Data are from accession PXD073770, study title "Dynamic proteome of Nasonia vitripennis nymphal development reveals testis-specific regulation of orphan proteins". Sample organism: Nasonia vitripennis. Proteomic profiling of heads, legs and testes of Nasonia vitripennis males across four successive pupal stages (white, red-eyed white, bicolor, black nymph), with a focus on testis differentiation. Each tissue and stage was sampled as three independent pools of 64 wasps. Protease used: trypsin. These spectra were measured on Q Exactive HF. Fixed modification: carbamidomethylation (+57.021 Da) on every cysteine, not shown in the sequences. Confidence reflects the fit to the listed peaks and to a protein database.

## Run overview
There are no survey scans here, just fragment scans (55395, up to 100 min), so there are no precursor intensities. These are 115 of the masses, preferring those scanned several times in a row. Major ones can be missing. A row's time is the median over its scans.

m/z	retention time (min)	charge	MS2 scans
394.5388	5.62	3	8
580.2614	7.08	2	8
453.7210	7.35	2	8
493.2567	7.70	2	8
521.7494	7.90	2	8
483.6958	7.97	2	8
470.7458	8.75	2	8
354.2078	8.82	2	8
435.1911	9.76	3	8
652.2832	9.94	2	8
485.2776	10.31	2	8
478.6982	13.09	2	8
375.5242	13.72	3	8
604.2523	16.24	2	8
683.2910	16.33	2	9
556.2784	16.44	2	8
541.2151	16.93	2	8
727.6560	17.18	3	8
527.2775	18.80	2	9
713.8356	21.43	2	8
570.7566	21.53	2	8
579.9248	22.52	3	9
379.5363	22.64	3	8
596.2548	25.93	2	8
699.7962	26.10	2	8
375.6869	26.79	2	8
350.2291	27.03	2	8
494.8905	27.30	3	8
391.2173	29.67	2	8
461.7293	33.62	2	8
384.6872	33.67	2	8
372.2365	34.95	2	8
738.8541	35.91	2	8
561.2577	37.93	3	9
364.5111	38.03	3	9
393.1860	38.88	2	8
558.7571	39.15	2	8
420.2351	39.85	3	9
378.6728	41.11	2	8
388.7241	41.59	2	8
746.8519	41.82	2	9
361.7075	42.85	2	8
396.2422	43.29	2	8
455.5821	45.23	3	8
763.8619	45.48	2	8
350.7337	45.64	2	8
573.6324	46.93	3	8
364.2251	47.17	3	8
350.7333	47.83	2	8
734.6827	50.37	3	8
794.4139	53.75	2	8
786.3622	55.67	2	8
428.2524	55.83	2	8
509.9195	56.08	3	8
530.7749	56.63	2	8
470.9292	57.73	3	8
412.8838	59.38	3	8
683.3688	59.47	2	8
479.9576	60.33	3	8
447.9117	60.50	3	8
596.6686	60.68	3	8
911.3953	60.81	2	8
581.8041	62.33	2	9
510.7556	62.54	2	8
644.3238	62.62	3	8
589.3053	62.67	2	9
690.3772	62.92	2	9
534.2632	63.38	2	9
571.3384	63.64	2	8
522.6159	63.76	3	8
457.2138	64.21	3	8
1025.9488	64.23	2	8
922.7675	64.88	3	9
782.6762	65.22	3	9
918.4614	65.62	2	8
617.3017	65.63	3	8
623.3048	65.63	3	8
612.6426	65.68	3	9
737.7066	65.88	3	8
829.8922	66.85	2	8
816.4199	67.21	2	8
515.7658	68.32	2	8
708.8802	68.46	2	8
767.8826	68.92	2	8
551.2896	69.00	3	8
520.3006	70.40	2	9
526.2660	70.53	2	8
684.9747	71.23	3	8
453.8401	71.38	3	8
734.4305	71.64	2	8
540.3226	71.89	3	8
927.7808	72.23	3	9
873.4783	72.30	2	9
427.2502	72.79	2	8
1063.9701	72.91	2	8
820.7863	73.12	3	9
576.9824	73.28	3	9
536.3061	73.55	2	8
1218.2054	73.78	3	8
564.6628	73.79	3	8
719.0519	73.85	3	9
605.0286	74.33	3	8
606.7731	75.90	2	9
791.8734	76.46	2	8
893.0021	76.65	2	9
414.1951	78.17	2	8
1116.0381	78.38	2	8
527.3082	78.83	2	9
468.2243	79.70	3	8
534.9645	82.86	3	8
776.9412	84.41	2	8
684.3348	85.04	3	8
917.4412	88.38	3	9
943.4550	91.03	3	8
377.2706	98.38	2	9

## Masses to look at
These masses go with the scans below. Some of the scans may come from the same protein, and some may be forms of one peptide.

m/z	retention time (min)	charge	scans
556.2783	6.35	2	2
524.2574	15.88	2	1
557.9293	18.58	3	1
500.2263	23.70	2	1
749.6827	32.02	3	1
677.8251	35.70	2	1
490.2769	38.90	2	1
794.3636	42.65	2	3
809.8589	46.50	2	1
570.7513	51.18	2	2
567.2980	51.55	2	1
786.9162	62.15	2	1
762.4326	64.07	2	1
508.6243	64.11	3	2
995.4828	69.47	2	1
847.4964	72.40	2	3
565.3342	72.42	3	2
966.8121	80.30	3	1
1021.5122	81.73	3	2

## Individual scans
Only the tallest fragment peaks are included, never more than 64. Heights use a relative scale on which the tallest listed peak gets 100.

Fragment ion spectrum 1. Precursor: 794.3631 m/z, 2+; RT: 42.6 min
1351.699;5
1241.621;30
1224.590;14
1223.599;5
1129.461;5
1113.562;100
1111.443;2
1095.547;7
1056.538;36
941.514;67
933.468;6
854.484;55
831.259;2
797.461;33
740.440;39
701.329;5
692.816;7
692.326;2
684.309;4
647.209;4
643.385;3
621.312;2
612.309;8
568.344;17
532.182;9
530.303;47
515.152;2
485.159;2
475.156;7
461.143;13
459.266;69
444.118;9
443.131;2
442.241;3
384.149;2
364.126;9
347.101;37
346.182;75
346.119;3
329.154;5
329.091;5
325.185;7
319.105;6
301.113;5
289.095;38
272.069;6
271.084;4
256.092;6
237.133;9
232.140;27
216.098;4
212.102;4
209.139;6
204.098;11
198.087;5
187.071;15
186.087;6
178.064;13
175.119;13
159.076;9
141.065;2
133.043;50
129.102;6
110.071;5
Top candidate: DACQGDSGGPLAINGR, probability 0.95
Protein: trypsin (A0A7M7G1T3)
Peak annotations: 133.043 [imm C(cam)], 159.076 [a2], 175.119 [y1], 186.087 [int(QG)], 187.071 [b2], 212.102 [int(GGP)], 232.140 [y2], 289.095 [int(CQ)], 301.113 [int(QGD)], 319.105 [a3], 325.185 [int(GGPL)], 329.091 [b3-H2O], 329.154 [y3-NH3], 346.119 [int(CQG)], 346.182 [y3], 347.101 [b3], 442.241 [y4-NH3], 459.266 [y4], 461.143 [int(CQGD)], 475.156 [b4], 515.152 [b5-NH3], 530.303 [y5], 532.182 [b5], 612.309 [y13-H2O 2+], 621.312 [y13 2+], 643.385 [y6], 647.209 [b6], 692.326 [y14-H2O 2+], 692.816 [y14-NH3 2+], 701.329 [y14 2+], 740.440 [y7], 797.461 [y8], 831.259 [b9-NH3], 854.484 [y9], 941.514 [y10], 1056.538 [y11], 1095.547 [y12-H2O], 1111.443 [b12-H2O], 1113.562 [y12], 1129.461 [b12], 1223.599 [y13-H2O], 1224.590 [y13-NH3], 1241.621 [y13]

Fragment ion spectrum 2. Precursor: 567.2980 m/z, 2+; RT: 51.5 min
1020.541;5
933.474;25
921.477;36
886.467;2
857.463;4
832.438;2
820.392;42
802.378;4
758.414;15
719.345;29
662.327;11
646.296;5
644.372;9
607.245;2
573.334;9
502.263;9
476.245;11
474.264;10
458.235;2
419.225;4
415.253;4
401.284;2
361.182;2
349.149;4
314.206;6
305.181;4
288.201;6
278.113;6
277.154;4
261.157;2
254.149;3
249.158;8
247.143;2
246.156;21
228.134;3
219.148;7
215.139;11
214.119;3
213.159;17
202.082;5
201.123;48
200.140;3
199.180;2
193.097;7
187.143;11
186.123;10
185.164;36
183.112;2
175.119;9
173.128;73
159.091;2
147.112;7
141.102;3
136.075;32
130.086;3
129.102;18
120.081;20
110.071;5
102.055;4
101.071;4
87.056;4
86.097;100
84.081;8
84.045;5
Top candidate: SIITGWGNTGK, probability 0.90
Protein: trypsin (A0A7M7G1T3)
Peak annotations: 84.081 [imm K-NH3], 86.097 [imm L/I], 87.056 [imm N], 129.102 [y1-H2O], 130.086 [y1-NH3], 147.112 [y1], 159.091 [imm W], 173.128 [a2], 183.112 [b2-H2O], 186.123 [y2-H2O], 187.143 [int(IT-CO)], 201.123 [b2], 215.139 [int(IT)], 305.181 [y3], 314.206 [b3], 415.253 [b4], 419.225 [y4], 458.235 [y5-H2O], 476.245 [y5], 662.327 [y6], 719.345 [y7], 802.378 [y8-H2O], 820.392 [y8], 933.474 [y9]
Probable co-eluting peptide: IVYNAVLDAR/2 at m/z 567.32, with 175.119 [y1], 213.159 [b2], 246.156 [y2], 361.182 [y3], 474.264 [y4], 573.334 [y5], 644.372 [y6], 758.414 [y7], 921.477 [y8], 1020.541 [y9]

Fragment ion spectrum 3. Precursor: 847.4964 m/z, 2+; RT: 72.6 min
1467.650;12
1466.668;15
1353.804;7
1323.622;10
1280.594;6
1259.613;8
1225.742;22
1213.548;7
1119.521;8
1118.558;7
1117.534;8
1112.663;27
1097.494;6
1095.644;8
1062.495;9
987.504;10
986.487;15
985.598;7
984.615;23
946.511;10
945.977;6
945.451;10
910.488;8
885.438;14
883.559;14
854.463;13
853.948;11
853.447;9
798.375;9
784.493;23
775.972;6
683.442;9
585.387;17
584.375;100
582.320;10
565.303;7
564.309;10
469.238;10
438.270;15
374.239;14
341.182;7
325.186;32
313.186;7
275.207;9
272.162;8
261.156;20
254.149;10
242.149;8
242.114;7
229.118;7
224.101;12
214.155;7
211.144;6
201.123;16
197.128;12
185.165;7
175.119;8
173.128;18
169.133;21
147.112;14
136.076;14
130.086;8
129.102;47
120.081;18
Top candidate: GSPVQLQTVTVPIINK, probability 0.99
Protein: trypsin (A0A7M7G1T3)
Peak annotations: 129.102 [y1-H2O], 130.086 [y1-NH3], 147.112 [y1], 169.133 [int(PV-CO)], 197.128 [int(PV)], 211.144 [int(PI)], 214.155 [int(QL-CO)], 224.101 [b3-H2O], 242.114 [b3], 242.149 [int(QL)], 261.156 [y2], 313.186 [a4], 325.186 [int(PVQ)], 341.182 [b4], 374.239 [y3], 469.238 [b5], 564.309 [b6-H2O], 565.303 [b6-NH3], 582.320 [b6], 584.375 [y5], 683.442 [y6], 784.493 [y7], 883.559 [y8], 910.488 [b9], 984.615 [y9], 1095.644 [y10-NH3], 1112.663 [y10], 1225.742 [y11], 1353.804 [y12]
Probable co-eluting peptide: LSTDSFFFKGEYMTGDQFYKK/3 at m/z 847.07, with 201.123 [b2], 275.207 [y2], 438.270 [y3], 885.438 [y7], 986.487 [y8], 1117.534 [y9], 1280.594 [y10]

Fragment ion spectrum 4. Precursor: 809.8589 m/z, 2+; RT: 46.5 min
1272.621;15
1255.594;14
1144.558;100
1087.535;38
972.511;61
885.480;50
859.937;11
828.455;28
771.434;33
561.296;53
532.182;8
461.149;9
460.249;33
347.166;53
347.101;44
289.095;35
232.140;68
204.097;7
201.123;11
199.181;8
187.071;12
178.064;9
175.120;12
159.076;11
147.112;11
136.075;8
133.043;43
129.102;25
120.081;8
Top candidate: DACQGDSGGPLTIDGR, probability 0.99
Protein: a variant or close relative of trypsin (A0A7M7G1T3)
Peak annotations: 133.043 [imm C(cam)], 159.076 [a2], 175.120 [y1], 187.071 [b2], 232.140 [y2], 289.095 [int(CQ)], 347.101 [b3], 347.166 [y3], 460.249 [y4], 532.182 [b5], 561.296 [y5], 771.434 [y7], 828.455 [y8], 885.480 [y9], 972.511 [y10], 1087.535 [y11], 1144.558 [y12], 1255.594 [y13-NH3], 1272.621 [y13]

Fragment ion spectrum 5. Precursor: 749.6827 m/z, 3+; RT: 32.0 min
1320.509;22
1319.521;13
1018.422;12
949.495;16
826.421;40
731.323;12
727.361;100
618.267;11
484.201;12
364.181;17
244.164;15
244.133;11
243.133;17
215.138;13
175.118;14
Top candidate: KADESSPSSEEDGVVPEDAAPK at M+3, probability 0.90
Protein: Transport and Golgi organization protein 1 (A0A7M7Q286)
Peak annotations: 244.164 [y2], 364.181 [y7 2+], 484.201 [int(PEDAA)], 618.267 [b6], 727.361 [y7], 826.421 [y8], 1018.422 [b10], 1319.521 [b13]

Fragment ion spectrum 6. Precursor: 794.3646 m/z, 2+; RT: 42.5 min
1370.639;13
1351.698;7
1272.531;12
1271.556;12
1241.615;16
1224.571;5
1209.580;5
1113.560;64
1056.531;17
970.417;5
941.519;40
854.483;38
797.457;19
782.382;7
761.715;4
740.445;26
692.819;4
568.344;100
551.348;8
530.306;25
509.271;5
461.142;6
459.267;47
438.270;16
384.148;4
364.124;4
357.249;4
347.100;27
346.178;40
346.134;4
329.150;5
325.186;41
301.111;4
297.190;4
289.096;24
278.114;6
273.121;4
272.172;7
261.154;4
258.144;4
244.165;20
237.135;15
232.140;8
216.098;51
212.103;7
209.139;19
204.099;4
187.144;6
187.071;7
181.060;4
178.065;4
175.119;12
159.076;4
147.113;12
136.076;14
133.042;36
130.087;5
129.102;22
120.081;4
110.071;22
Same precursor as scan 1 and at about the same time. Recurring here: scan 1's y5, y7, y8, y9, y10, y11, y12 and y13.
Top candidate: DACQGDSGGPLAINGR, probability 0.95
Protein: trypsin (A0A7M7G1T3)
Peak annotations: 133.042 [imm C(cam)], 159.076 [a2], 175.119 [y1], 187.071 [b2], 212.103 [int(GGP)], 232.140 [y2], 289.096 [int(CQ)], 301.111 [int(QGD)], 325.186 [int(GGPL)], 329.150 [y3-NH3], 346.178 [y3], 347.100 [b3], 459.267 [y4], 461.142 [int(CQGD)], 530.306 [y5], 692.819 [y14-NH3 2+], 740.445 [y7], 797.457 [y8], 854.483 [y9], 941.519 [y10], 1056.531 [y11], 1113.560 [y12], 1241.615 [y13]

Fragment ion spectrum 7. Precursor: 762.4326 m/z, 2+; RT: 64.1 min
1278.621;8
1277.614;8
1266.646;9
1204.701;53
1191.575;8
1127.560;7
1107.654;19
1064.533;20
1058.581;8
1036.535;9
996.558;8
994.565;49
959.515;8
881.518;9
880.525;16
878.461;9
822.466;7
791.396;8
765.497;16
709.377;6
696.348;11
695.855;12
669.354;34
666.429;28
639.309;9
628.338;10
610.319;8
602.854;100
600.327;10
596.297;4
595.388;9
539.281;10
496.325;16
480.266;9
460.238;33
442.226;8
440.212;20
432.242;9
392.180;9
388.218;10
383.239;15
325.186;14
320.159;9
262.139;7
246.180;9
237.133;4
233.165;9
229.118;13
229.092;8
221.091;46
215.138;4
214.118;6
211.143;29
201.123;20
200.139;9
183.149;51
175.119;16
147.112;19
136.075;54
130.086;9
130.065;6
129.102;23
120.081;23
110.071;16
Top candidate: YGVPLNDVAVLHVK, probability 0.99
Protein: trypsin (A0A7M7G1T3)
Peak annotations: 110.071 [imm H], 129.102 [y1-H2O], 130.086 [y1-NH3], 136.075 [imm Y], 147.112 [y1], 183.149 [int(PL-CO)], 211.143 [int(PL)], 221.091 [b2], 237.133 [int(HV)], 246.180 [y2], 320.159 [b3], 325.186 [int(PLN)], 383.239 [y3], 440.212 [int(PLND)], 442.226 [int(LNDV)], 496.325 [y4], 539.281 [int(PLNDV)], 595.388 [y5], 602.854 [y11 2+], 610.319 [int(PLNDVA)], 666.429 [y6], 765.497 [y7], 880.525 [y8], 994.565 [y9], 1107.654 [y10], 1204.701 [y11]

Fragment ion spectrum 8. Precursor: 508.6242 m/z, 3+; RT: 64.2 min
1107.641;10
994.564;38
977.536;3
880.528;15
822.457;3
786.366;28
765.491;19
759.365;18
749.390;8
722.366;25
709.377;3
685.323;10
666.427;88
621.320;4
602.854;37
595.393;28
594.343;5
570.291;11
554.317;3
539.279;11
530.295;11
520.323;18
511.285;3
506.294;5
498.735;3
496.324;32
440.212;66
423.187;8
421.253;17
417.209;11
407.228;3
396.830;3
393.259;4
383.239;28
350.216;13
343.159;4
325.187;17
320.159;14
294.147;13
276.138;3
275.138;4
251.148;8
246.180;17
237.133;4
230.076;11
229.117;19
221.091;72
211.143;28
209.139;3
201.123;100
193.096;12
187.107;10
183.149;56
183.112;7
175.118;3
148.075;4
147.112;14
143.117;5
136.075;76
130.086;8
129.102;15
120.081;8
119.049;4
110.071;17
The same neutral mass as scan 7, at another charge and at about the same time. Recurring here: scan 7's y4, y5, y6, y7, y8, y9, y10 and y11 2+.
Top candidate: YGVPLNDVAVLHVK, probability 0.99
Protein: trypsin (A0A7M7G1T3)
Peak annotations: 110.071 [imm H], 129.102 [y1-H2O], 130.086 [y1-NH3], 136.075 [imm Y], 147.112 [y1], 183.149 [int(PL-CO)], 193.096 [a2], 209.139 [int(HV-CO)], 211.143 [int(PL)], 221.091 [b2], 230.076 [int(ND)], 237.133 [int(HV)], 246.180 [y2], 251.148 [int(LH)], 320.159 [b3], 325.187 [int(PLN)], 343.159 [int(LND)], 350.216 [int(VLH)], 383.239 [y3], 417.209 [b4], 421.253 [int(AVLH)], 440.212 [int(PLND)], 496.324 [y4], 530.295 [b5], 539.279 [int(PLNDV)], 594.343 [y11-NH3 2+], 595.393 [y5], 602.854 [y11 2+], 666.427 [y6], 759.365 [b7], 765.491 [y7], 880.528 [y8], 977.536 [y9-NH3], 994.564 [y9], 1107.641 [y10]

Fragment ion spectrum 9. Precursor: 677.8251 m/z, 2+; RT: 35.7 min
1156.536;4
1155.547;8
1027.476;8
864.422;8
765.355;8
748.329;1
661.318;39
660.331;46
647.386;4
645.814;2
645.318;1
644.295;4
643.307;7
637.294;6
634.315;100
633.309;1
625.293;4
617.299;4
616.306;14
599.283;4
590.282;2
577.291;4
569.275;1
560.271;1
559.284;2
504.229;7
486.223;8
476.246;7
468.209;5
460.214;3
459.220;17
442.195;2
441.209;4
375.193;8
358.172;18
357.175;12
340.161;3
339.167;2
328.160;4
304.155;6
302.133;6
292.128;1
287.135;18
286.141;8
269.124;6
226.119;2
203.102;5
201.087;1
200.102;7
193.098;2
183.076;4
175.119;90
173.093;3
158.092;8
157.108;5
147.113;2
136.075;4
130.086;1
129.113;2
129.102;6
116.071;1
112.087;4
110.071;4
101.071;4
Top candidate: AQQYVQGEFER, probability 0.99
Protein: Protein FAM136A (100118377, A0A7M7G378)
Peak annotations: 101.071 [imm Q], 112.087 [imm R-NH3], 129.113 [imm R], 136.075 [imm Y], 157.108 [y1-H2O], 158.092 [y1-NH3], 175.119 [y1], 183.076 [b2-NH3], 200.102 [b2], 287.135 [y2-NH3], 328.160 [b3], 569.275 [y9-H2O 2+], 590.282 [b5], 633.309 [y10-H2O 2+], 637.294 [y5], 748.329 [y6-NH3], 765.355 [y6], 864.422 [y7], 1027.476 [y8], 1155.547 [y9]

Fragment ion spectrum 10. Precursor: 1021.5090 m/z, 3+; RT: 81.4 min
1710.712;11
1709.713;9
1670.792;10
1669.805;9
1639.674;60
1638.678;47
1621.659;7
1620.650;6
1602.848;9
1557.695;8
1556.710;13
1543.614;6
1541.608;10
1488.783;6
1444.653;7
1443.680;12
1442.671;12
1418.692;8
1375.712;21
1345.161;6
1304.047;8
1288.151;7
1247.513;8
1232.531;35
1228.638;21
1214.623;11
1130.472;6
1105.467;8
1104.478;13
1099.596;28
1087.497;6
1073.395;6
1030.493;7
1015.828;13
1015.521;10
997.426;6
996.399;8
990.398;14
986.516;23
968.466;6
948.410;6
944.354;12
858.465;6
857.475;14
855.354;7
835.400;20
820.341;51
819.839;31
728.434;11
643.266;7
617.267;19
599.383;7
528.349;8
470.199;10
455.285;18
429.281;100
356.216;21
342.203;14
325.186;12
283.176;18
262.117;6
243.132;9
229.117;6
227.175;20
Top candidate: EPFNFDDTRQPINLFELEEEAVPGKK, probability 0.99
Protein: trypsin (A0A7M7G1T3)
Peak annotations: 243.132 [int(EL)], 262.117 [int(FN)], 283.176 [int(PGK)], 325.186 [int(PIN)], 429.281 [y4], 470.199 [b4-H2O], 528.349 [y5], 599.383 [y6], 617.267 [b5-H2O], 728.434 [y7], 835.400 [b14-H2O 2+], 857.475 [y8], 858.465 [y15 2+], 986.516 [y9], 1015.521 [prec-H2O 3+], 1015.828 [prec-NH3 3+], 1030.493 [b17-NH3 2+], 1099.596 [y10], 1104.478 [b9-H2O], 1105.467 [b9-NH3], 1214.623 [y21 2+], 1228.638 [y11], 1232.531 [b10-H2O], 1288.151 [y22 2+], 1345.161 [y23 2+], 1375.712 [y12], 1418.692 [y24 2+], 1442.671 [b12-H2O], 1443.680 [b12-NH3], 1488.783 [y13], 1556.710 [b13-H2O], 1557.695 [b13-NH3], 1602.848 [y14], 1669.805 [b14-H2O], 1670.792 [b14-NH3]

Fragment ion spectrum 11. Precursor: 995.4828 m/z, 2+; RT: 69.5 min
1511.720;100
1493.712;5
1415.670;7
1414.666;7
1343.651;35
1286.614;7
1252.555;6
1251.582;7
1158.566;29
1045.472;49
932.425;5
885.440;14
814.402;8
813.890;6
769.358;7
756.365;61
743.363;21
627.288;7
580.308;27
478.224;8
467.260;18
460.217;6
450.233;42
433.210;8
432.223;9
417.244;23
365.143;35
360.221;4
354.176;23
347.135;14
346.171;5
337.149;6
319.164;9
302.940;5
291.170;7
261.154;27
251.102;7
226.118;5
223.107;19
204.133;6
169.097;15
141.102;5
Top candidate: SYGGLPAGQICAAYYGVGGK at M+1, probability 0.99
Protein: a variant or close relative of trypsin (A0A7M7G1T3)
Peak annotations: 141.102 [int(PA-CO)], 169.097 [int(PA)], 204.133 [y2], 223.107 [a2], 226.118 [int(PAG)], 251.102 [b2], 261.154 [y3], 337.149 [a4], 347.135 [b4-H2O], 354.176 [int(PAGQ)], 360.221 [y4], 365.143 [b4], 417.244 [y5], 450.233 [a5], 460.217 [b5-H2O], 467.260 [int(PAGQI)], 478.224 [b5], 580.308 [y6], 627.288 [int(PAGQIC)], 743.363 [y7], 756.365 [y15 2+], 814.402 [y8], 885.440 [y9], 1045.472 [y10], 1158.566 [y11], 1286.614 [y12], 1343.651 [y13], 1414.666 [y14], 1415.670 [y14 M+1], 1511.720 [y15]

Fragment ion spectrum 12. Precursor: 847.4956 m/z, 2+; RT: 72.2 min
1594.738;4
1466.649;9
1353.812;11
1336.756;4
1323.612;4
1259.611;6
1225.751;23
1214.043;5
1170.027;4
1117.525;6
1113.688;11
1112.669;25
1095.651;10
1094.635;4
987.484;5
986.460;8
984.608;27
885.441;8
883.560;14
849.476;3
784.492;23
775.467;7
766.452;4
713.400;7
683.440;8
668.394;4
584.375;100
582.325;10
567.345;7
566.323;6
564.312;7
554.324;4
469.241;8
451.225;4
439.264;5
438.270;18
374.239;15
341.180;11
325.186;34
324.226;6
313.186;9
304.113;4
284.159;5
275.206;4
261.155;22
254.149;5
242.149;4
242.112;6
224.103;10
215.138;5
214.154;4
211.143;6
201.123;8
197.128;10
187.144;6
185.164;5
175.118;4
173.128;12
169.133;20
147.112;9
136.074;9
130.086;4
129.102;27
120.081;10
Same precursor as scan 3 and at about the same time. Recurring here: that scan's y5, y6, y7, y8, y9, y10, y11 and y12.
Top candidate: GSPVQLQTVTVPIINK, probability 0.99
Protein: trypsin (A0A7M7G1T3)
Peak annotations: 129.102 [y1-H2O], 130.086 [y1-NH3], 147.112 [y1], 169.133 [int(PV-CO)], 173.128 [int(TV-CO)], 197.128 [int(PV)], 201.123 [int(TV)], 211.143 [int(PI)], 214.154 [int(QL-CO)], 224.103 [b3-H2O], 242.112 [b3], 242.149 [int(QL)], 261.155 [y2], 284.159 [int(SPV)], 313.186 [a4], 324.226 [int(PII)], 325.186 [int(PVQ)], 341.180 [b4], 374.239 [y3], 438.270 [int(PVQL)], 451.225 [b5-H2O], 469.241 [b5], 564.312 [b6-H2O], 567.345 [y5-NH3], 582.325 [b6], 584.375 [y5], 683.440 [y6], 775.467 [y14 2+], 784.492 [y7], 883.560 [y8], 984.608 [y9], 1095.651 [y10-NH3], 1112.669 [y10], 1225.751 [y11], 1353.812 [y12]

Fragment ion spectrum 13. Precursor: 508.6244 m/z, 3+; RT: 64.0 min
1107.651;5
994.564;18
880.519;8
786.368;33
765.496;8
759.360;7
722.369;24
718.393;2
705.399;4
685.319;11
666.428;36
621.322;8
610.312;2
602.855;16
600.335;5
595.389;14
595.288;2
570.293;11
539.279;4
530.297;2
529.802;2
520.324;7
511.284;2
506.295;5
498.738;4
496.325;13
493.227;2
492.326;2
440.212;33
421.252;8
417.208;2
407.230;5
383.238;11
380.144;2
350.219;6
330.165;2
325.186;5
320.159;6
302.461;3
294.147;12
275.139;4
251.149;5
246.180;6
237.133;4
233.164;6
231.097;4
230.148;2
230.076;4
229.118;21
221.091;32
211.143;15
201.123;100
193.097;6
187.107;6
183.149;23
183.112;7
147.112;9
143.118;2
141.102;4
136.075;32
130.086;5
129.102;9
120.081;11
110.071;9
Same precursor as scan 8 and at about the same time. The peaks in common include scan 8's y4, y5, y6, y7, y8, y9, y10 and y11 2+.
Top candidate: YGVPLNDVAVLHVK, probability 0.99
Protein: trypsin (A0A7M7G1T3)
Peak annotations: 110.071 [imm H], 129.102 [y1-H2O], 130.086 [y1-NH3], 136.075 [imm Y], 147.112 [y1], 193.097 [a2], 221.091 [b2], 246.180 [y2], 320.159 [b3], 325.186 [int(PLN)], 350.219 [int(VLH)], 383.238 [y3], 417.208 [b4], 421.252 [int(AVLH)], 440.212 [int(PLND)], 496.325 [y4], 530.297 [b5], 539.279 [int(PLNDV)], 595.389 [y5], 602.855 [y11 2+], 666.428 [y6], 759.360 [b7], 765.496 [y7], 880.519 [y8], 994.564 [y9], 1107.651 [y10]

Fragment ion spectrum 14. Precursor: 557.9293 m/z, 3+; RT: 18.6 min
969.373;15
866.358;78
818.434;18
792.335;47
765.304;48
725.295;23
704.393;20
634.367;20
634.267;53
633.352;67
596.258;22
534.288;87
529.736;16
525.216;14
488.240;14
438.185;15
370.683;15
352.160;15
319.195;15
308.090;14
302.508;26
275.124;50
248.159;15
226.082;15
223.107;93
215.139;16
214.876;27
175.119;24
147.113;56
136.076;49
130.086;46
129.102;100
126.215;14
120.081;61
Top candidate: HHYSAEENAVTNATK, probability 0.99
Protein: Transport and Golgi organization protein 1 (A0A7M7Q286)
Peak annotations: 129.102 [y1-H2O], 130.086 [y1-NH3], 136.076 [imm Y], 147.113 [y1], 248.159 [y2], 275.124 [b2], 319.195 [y3], 438.185 [b3], 525.216 [b4], 534.288 [y5], 596.258 [b5], 633.352 [y6], 704.393 [y7], 725.295 [b6], 818.434 [y8]

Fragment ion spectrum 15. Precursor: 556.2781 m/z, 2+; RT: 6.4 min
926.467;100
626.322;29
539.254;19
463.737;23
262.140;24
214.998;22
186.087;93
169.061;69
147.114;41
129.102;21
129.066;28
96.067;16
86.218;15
Top candidate: GQGGSVHQVDK, probability 0.90
Protein: trypsin (A0A7M7G1T3)
Peak annotations: 129.102 [y1-H2O], 147.114 [y1], 169.061 [b2-NH3], 186.087 [b2], 262.140 [y2], 463.737 [y9 2+], 626.322 [y5], 926.467 [y9]

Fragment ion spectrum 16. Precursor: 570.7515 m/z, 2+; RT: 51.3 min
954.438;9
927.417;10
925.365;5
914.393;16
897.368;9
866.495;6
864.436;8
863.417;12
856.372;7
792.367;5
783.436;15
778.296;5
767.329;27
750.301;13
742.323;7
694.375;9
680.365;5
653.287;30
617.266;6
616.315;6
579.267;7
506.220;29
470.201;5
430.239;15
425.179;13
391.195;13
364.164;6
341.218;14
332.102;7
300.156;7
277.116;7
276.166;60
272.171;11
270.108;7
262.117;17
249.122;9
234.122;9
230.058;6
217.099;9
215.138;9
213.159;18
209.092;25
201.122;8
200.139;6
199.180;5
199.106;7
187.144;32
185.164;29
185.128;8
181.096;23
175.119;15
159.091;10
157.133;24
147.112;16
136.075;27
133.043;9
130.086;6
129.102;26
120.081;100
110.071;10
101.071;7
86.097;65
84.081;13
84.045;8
Top candidate: EPFNFDDTR, probability 0.99
Protein: trypsin (A0A7M7G1T3)
Peak annotations: 84.045 [imm E-H2O], 120.081 [imm F], 175.119 [y1], 199.106 [a2], 209.092 [b2-H2O], 276.166 [y2], 391.195 [y3], 470.201 [b4-H2O], 506.220 [y4], 617.266 [b5-H2O], 653.287 [y5], 750.301 [b6], 767.329 [y6], 897.368 [y7-NH3], 914.393 [y7]

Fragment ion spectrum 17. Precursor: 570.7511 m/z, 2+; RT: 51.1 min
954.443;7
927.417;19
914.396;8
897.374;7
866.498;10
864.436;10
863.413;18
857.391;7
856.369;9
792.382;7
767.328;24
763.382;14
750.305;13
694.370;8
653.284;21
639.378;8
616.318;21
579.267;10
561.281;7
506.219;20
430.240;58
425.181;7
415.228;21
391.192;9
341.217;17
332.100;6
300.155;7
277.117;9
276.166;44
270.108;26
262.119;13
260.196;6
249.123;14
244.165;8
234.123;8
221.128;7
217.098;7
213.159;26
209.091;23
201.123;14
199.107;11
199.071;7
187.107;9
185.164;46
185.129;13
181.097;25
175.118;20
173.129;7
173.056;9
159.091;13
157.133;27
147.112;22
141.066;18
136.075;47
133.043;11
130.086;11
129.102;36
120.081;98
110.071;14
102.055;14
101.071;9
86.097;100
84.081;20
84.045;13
Same precursor as scan 16 and at about the same time. Recurring here: scan 16's b6, y1, y2, y3, y4, y5, y6 and y7.
Top candidate: EPFNFDDTR, probability 0.99
Protein: trypsin (A0A7M7G1T3)
Peak annotations: 84.045 [imm E-H2O], 102.055 [a1], 120.081 [imm F], 175.118 [y1], 199.107 [a2], 209.091 [b2-H2O], 276.166 [y2], 391.192 [y3], 506.219 [y4], 653.284 [y5], 750.305 [b6], 767.328 [y6], 897.374 [y7-NH3], 914.396 [y7]

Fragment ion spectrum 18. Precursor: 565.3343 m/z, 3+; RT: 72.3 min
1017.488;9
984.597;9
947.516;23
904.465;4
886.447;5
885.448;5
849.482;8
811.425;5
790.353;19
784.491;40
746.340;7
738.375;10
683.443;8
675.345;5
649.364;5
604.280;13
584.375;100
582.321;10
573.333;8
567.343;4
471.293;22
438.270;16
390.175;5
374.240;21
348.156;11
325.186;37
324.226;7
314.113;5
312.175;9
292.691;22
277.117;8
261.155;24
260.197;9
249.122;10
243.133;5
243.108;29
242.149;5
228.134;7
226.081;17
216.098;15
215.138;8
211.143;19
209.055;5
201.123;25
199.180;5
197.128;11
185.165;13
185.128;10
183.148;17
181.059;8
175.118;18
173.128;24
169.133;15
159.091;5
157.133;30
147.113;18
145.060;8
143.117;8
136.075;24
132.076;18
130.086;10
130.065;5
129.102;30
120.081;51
Same neutral mass as scan 3, at another charge and at about the same time. The peaks in common include that scan's b6, y1, y2, y3, y5, y6, y7 and y9.
Top candidate: GSPVQLQTVTVPIINK, probability 0.99
Protein: trypsin (A0A7M7G1T3)
Peak annotations: 129.102 [y1-H2O], 130.086 [y1-NH3], 145.060 [b2], 147.113 [y1], 261.155 [y2], 292.691 [y5 2+], 324.226 [int(PII)], 325.186 [int(PVQ)], 374.240 [y3], 438.270 [int(PVQL)], 567.343 [y5-NH3], 582.321 [b6], 584.375 [y5], 683.443 [y6], 784.491 [y7], 811.425 [b8], 984.597 [y9]

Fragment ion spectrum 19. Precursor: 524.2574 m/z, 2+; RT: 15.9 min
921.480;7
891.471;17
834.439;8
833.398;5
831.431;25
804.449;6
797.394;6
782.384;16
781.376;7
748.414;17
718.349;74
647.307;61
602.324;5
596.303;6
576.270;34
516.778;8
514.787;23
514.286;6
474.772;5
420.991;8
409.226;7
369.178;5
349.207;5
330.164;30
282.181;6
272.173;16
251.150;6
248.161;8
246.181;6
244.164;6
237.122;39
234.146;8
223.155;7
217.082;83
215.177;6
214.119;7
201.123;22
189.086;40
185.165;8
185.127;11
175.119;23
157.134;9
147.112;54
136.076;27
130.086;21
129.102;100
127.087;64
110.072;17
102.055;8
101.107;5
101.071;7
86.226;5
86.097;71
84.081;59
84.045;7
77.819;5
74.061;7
Top candidate: SELAASENAR, probability 0.99
Protein: Transport and Golgi organization protein 1 (A0A7M7Q286)
Peak annotations: 84.045 [imm E-H2O], 86.097 [imm L/I], 102.055 [imm E], 175.119 [y1], 189.086 [a2], 217.082 [b2], 330.164 [b3], 576.270 [y5], 647.307 [y6], 718.349 [y7], 831.431 [y8]

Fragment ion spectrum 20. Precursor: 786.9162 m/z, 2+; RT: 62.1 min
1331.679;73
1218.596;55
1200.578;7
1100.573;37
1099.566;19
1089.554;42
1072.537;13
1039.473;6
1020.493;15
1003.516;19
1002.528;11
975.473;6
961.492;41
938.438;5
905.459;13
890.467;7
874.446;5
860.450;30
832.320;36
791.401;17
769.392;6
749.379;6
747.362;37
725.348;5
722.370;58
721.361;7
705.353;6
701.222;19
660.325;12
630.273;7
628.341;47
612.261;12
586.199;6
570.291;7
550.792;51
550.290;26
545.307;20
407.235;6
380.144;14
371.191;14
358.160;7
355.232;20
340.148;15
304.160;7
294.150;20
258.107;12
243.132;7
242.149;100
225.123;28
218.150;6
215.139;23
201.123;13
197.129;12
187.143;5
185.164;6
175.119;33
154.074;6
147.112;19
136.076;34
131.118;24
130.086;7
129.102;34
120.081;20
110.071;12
Top candidate: IQLEQTLSDQIER, probability 0.99
Protein: Transport and Golgi organization protein 1 (A0A7M7Q286)
Peak annotations: 175.119 [y1], 187.143 [int(TL-CO)], 197.129 [int(TL-H2O)], 201.123 [int(LS)], 215.139 [int(TL)], 225.123 [b2-NH3], 242.149 [b2], 258.107 [int(EQ)], 304.160 [y2], 355.232 [b3], 371.191 [int(QLE)], 545.307 [y4], 660.325 [y5], 721.361 [y12-H2O 2+], 747.362 [y6], 860.450 [y7], 961.492 [y8], 1072.537 [y9-NH3], 1089.554 [y9], 1200.578 [y10-H2O], 1218.596 [y10], 1331.679 [y11]
Probable co-eluting peptide: EIDLPPGVTASTVDR/2 at m/z 785.41, with 243.132 [b2], 358.160 [b3], 722.370 [b7], 749.379 [y7], 1099.566 [y11]

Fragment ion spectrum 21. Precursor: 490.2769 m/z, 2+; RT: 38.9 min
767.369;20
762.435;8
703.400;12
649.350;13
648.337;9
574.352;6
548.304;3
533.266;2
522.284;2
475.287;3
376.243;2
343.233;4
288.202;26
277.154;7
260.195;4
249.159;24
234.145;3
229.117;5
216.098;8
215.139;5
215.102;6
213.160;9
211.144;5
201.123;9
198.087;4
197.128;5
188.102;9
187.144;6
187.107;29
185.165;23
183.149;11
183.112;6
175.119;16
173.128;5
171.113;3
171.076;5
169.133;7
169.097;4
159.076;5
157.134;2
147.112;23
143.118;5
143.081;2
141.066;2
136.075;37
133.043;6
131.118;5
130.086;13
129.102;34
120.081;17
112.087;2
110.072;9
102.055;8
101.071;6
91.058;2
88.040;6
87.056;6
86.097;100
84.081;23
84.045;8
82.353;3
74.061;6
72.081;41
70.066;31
Top candidate: LYEVSQIK, probability 0.99
Protein: Transport and Golgi organization protein 1 (A0A7M7Q286)
Peak annotations: 72.081 [imm V], 84.045 [imm E-H2O], 84.081 [imm K-NH3], 86.097 [imm L/I], 101.071 [imm Q], 102.055 [imm E], 129.102 [y1-H2O], 130.086 [y1-NH3], 136.075 [imm Y], 147.112 [y1], 249.159 [a2], 260.195 [y2], 277.154 [b2], 475.287 [y4], 574.352 [y5], 703.400 [y6]

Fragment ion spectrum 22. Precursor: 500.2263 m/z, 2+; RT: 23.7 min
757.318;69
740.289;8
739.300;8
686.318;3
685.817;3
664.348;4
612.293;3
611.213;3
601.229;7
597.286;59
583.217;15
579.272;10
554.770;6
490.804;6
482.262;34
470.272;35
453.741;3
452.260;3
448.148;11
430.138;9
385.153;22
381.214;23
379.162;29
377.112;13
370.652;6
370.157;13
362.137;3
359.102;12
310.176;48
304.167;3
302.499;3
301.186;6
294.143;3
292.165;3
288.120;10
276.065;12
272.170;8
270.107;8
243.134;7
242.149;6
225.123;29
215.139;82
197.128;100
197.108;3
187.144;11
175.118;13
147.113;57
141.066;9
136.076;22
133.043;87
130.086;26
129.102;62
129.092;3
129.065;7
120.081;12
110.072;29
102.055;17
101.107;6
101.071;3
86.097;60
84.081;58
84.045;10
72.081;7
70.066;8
Top candidate: ELCDTAYK, probability 0.99
Protein: trypsin (A0A7M7G1T3)
Peak annotations: 84.045 [imm E-H2O], 84.081 [imm K-NH3], 86.097 [imm L/I], 101.107 [imm K], 102.055 [a1], 129.102 [y1-H2O], 130.086 [y1-NH3], 133.043 [imm C(cam)], 136.076 [imm Y], 147.113 [y1], 215.139 [a2], 225.123 [b2-H2O], 243.134 [b2], 270.107 [int(DTA-H2O)], 276.065 [int(CD)], 288.120 [int(DTA)], 292.165 [y2-H2O], 310.176 [y2], 359.102 [int(CDT-H2O)], 370.157 [y6-H2O 2+], 370.652 [y6-NH3 2+], 377.112 [int(CDT)], 379.162 [y6 2+], 381.214 [y3], 385.153 [b3-H2O], 448.148 [int(CDTA)], 482.262 [y4], 579.272 [y5-H2O], 597.286 [y5], 601.229 [b5-H2O], 739.300 [y6-H2O], 740.289 [y6-NH3], 757.318 [y6]

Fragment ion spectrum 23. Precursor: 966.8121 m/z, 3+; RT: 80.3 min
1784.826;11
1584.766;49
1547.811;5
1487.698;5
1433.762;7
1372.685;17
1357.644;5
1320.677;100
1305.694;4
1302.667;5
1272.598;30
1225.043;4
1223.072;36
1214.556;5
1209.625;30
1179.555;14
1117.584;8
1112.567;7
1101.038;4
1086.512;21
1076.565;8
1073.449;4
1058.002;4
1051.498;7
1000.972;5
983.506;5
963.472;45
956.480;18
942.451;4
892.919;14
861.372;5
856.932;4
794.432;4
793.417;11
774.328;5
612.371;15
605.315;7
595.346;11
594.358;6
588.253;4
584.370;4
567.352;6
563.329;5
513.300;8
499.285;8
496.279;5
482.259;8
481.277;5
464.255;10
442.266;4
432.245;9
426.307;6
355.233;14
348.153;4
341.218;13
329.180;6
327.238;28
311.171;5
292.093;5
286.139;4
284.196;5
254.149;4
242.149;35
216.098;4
Top candidate: LAGIVSWGNGCAKPDYPGVYTEVAAFR, probability 0.99
Protein: trypsin (A0A7M7G1T3)
Peak annotations: 242.149 [b3], 254.149 [int(PGV)], 327.238 [a4], 341.218 [int(AGIV)], 355.233 [b4], 464.255 [y4], 563.329 [y5], 605.315 [y11 2+], 793.417 [y7], 856.932 [y15 2+], 956.480 [y8], 963.472 [b19-NH3 2+], 1000.972 [y18 2+], 1058.002 [y19 2+], 1086.512 [y20 2+], 1112.567 [y10], 1179.555 [y21 2+], 1209.625 [y11], 1214.556 [y22-NH3 2+], 1223.072 [y22 2+], 1272.598 [y23 2+], 1357.644 [y25 2+], 1372.685 [y12], 1487.698 [y13], 1584.766 [y14]

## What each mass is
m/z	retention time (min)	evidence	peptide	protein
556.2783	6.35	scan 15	GQGGSVHQVDK	trypsin (A0A7M7G1T3)
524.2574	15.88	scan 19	SELAASENAR	Transport and Golgi organization protein 1 (A0A7M7Q286)
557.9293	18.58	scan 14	HHYSAEENAVTNATK	Transport and Golgi organization protein 1 (A0A7M7Q286)
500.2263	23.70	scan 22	ELCDTAYK	trypsin (A0A7M7G1T3)
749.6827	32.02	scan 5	KADESSPSSEEDGVVPEDAAPK at M+3	Transport and Golgi organization protein 1 (A0A7M7Q286)
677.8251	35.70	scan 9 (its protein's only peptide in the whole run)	AQQYVQGEFER	Protein FAM136A (A0A7M7G378) (rests on one peptide)
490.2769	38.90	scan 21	LYEVSQIK	Transport and Golgi organization protein 1 (A0A7M7Q286)
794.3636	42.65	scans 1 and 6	DACQGDSGGPLAINGR	trypsin (A0A7M7G1T3)
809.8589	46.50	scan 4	DACQGDSGGPLTIDGR	a variant or close relative of trypsin (A0A7M7G1T3)
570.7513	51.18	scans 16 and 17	EPFNFDDTR	trypsin (A0A7M7G1T3)
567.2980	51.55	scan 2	SIITGWGNTGK	trypsin (A0A7M7G1T3)
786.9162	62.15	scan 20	IQLEQTLSDQIER	Transport and Golgi organization protein 1 (A0A7M7Q286)
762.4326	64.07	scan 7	YGVPLNDVAVLHVK	trypsin (A0A7M7G1T3)
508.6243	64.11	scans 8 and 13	YGVPLNDVAVLHVK	trypsin (A0A7M7G1T3)
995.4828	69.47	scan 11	SYGGLPAGQICAAYYGVGGK at M+1	a variant or close relative of trypsin (A0A7M7G1T3)
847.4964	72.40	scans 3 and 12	GSPVQLQTVTVPIINK	trypsin (A0A7M7G1T3)
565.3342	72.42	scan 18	GSPVQLQTVTVPIINK	trypsin (A0A7M7G1T3)
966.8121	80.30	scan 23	LAGIVSWGNGCAKPDYPGVYTEVAAFR	trypsin (A0A7M7G1T3)
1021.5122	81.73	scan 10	EPFNFDDTRQPINLFELEEEAVPGKK	trypsin (A0A7M7G1T3)

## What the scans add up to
- Scans 1, 2, 3, 4, 6, 7, 8, 10, 11, 12, 13, 15, 16, 17, 18, 22 and 23: 11 peptides of trypsin (A0A7M7G1T3) or of its close relatives.
- Scans 5, 14, 19, 20 and 21: 5 peptides of Transport and Golgi organization protein 1 (A0A7M7Q286). These scans cover residues 288-309, 695-709, 797-806, 923-935 and 981-988 of its 1383 residues.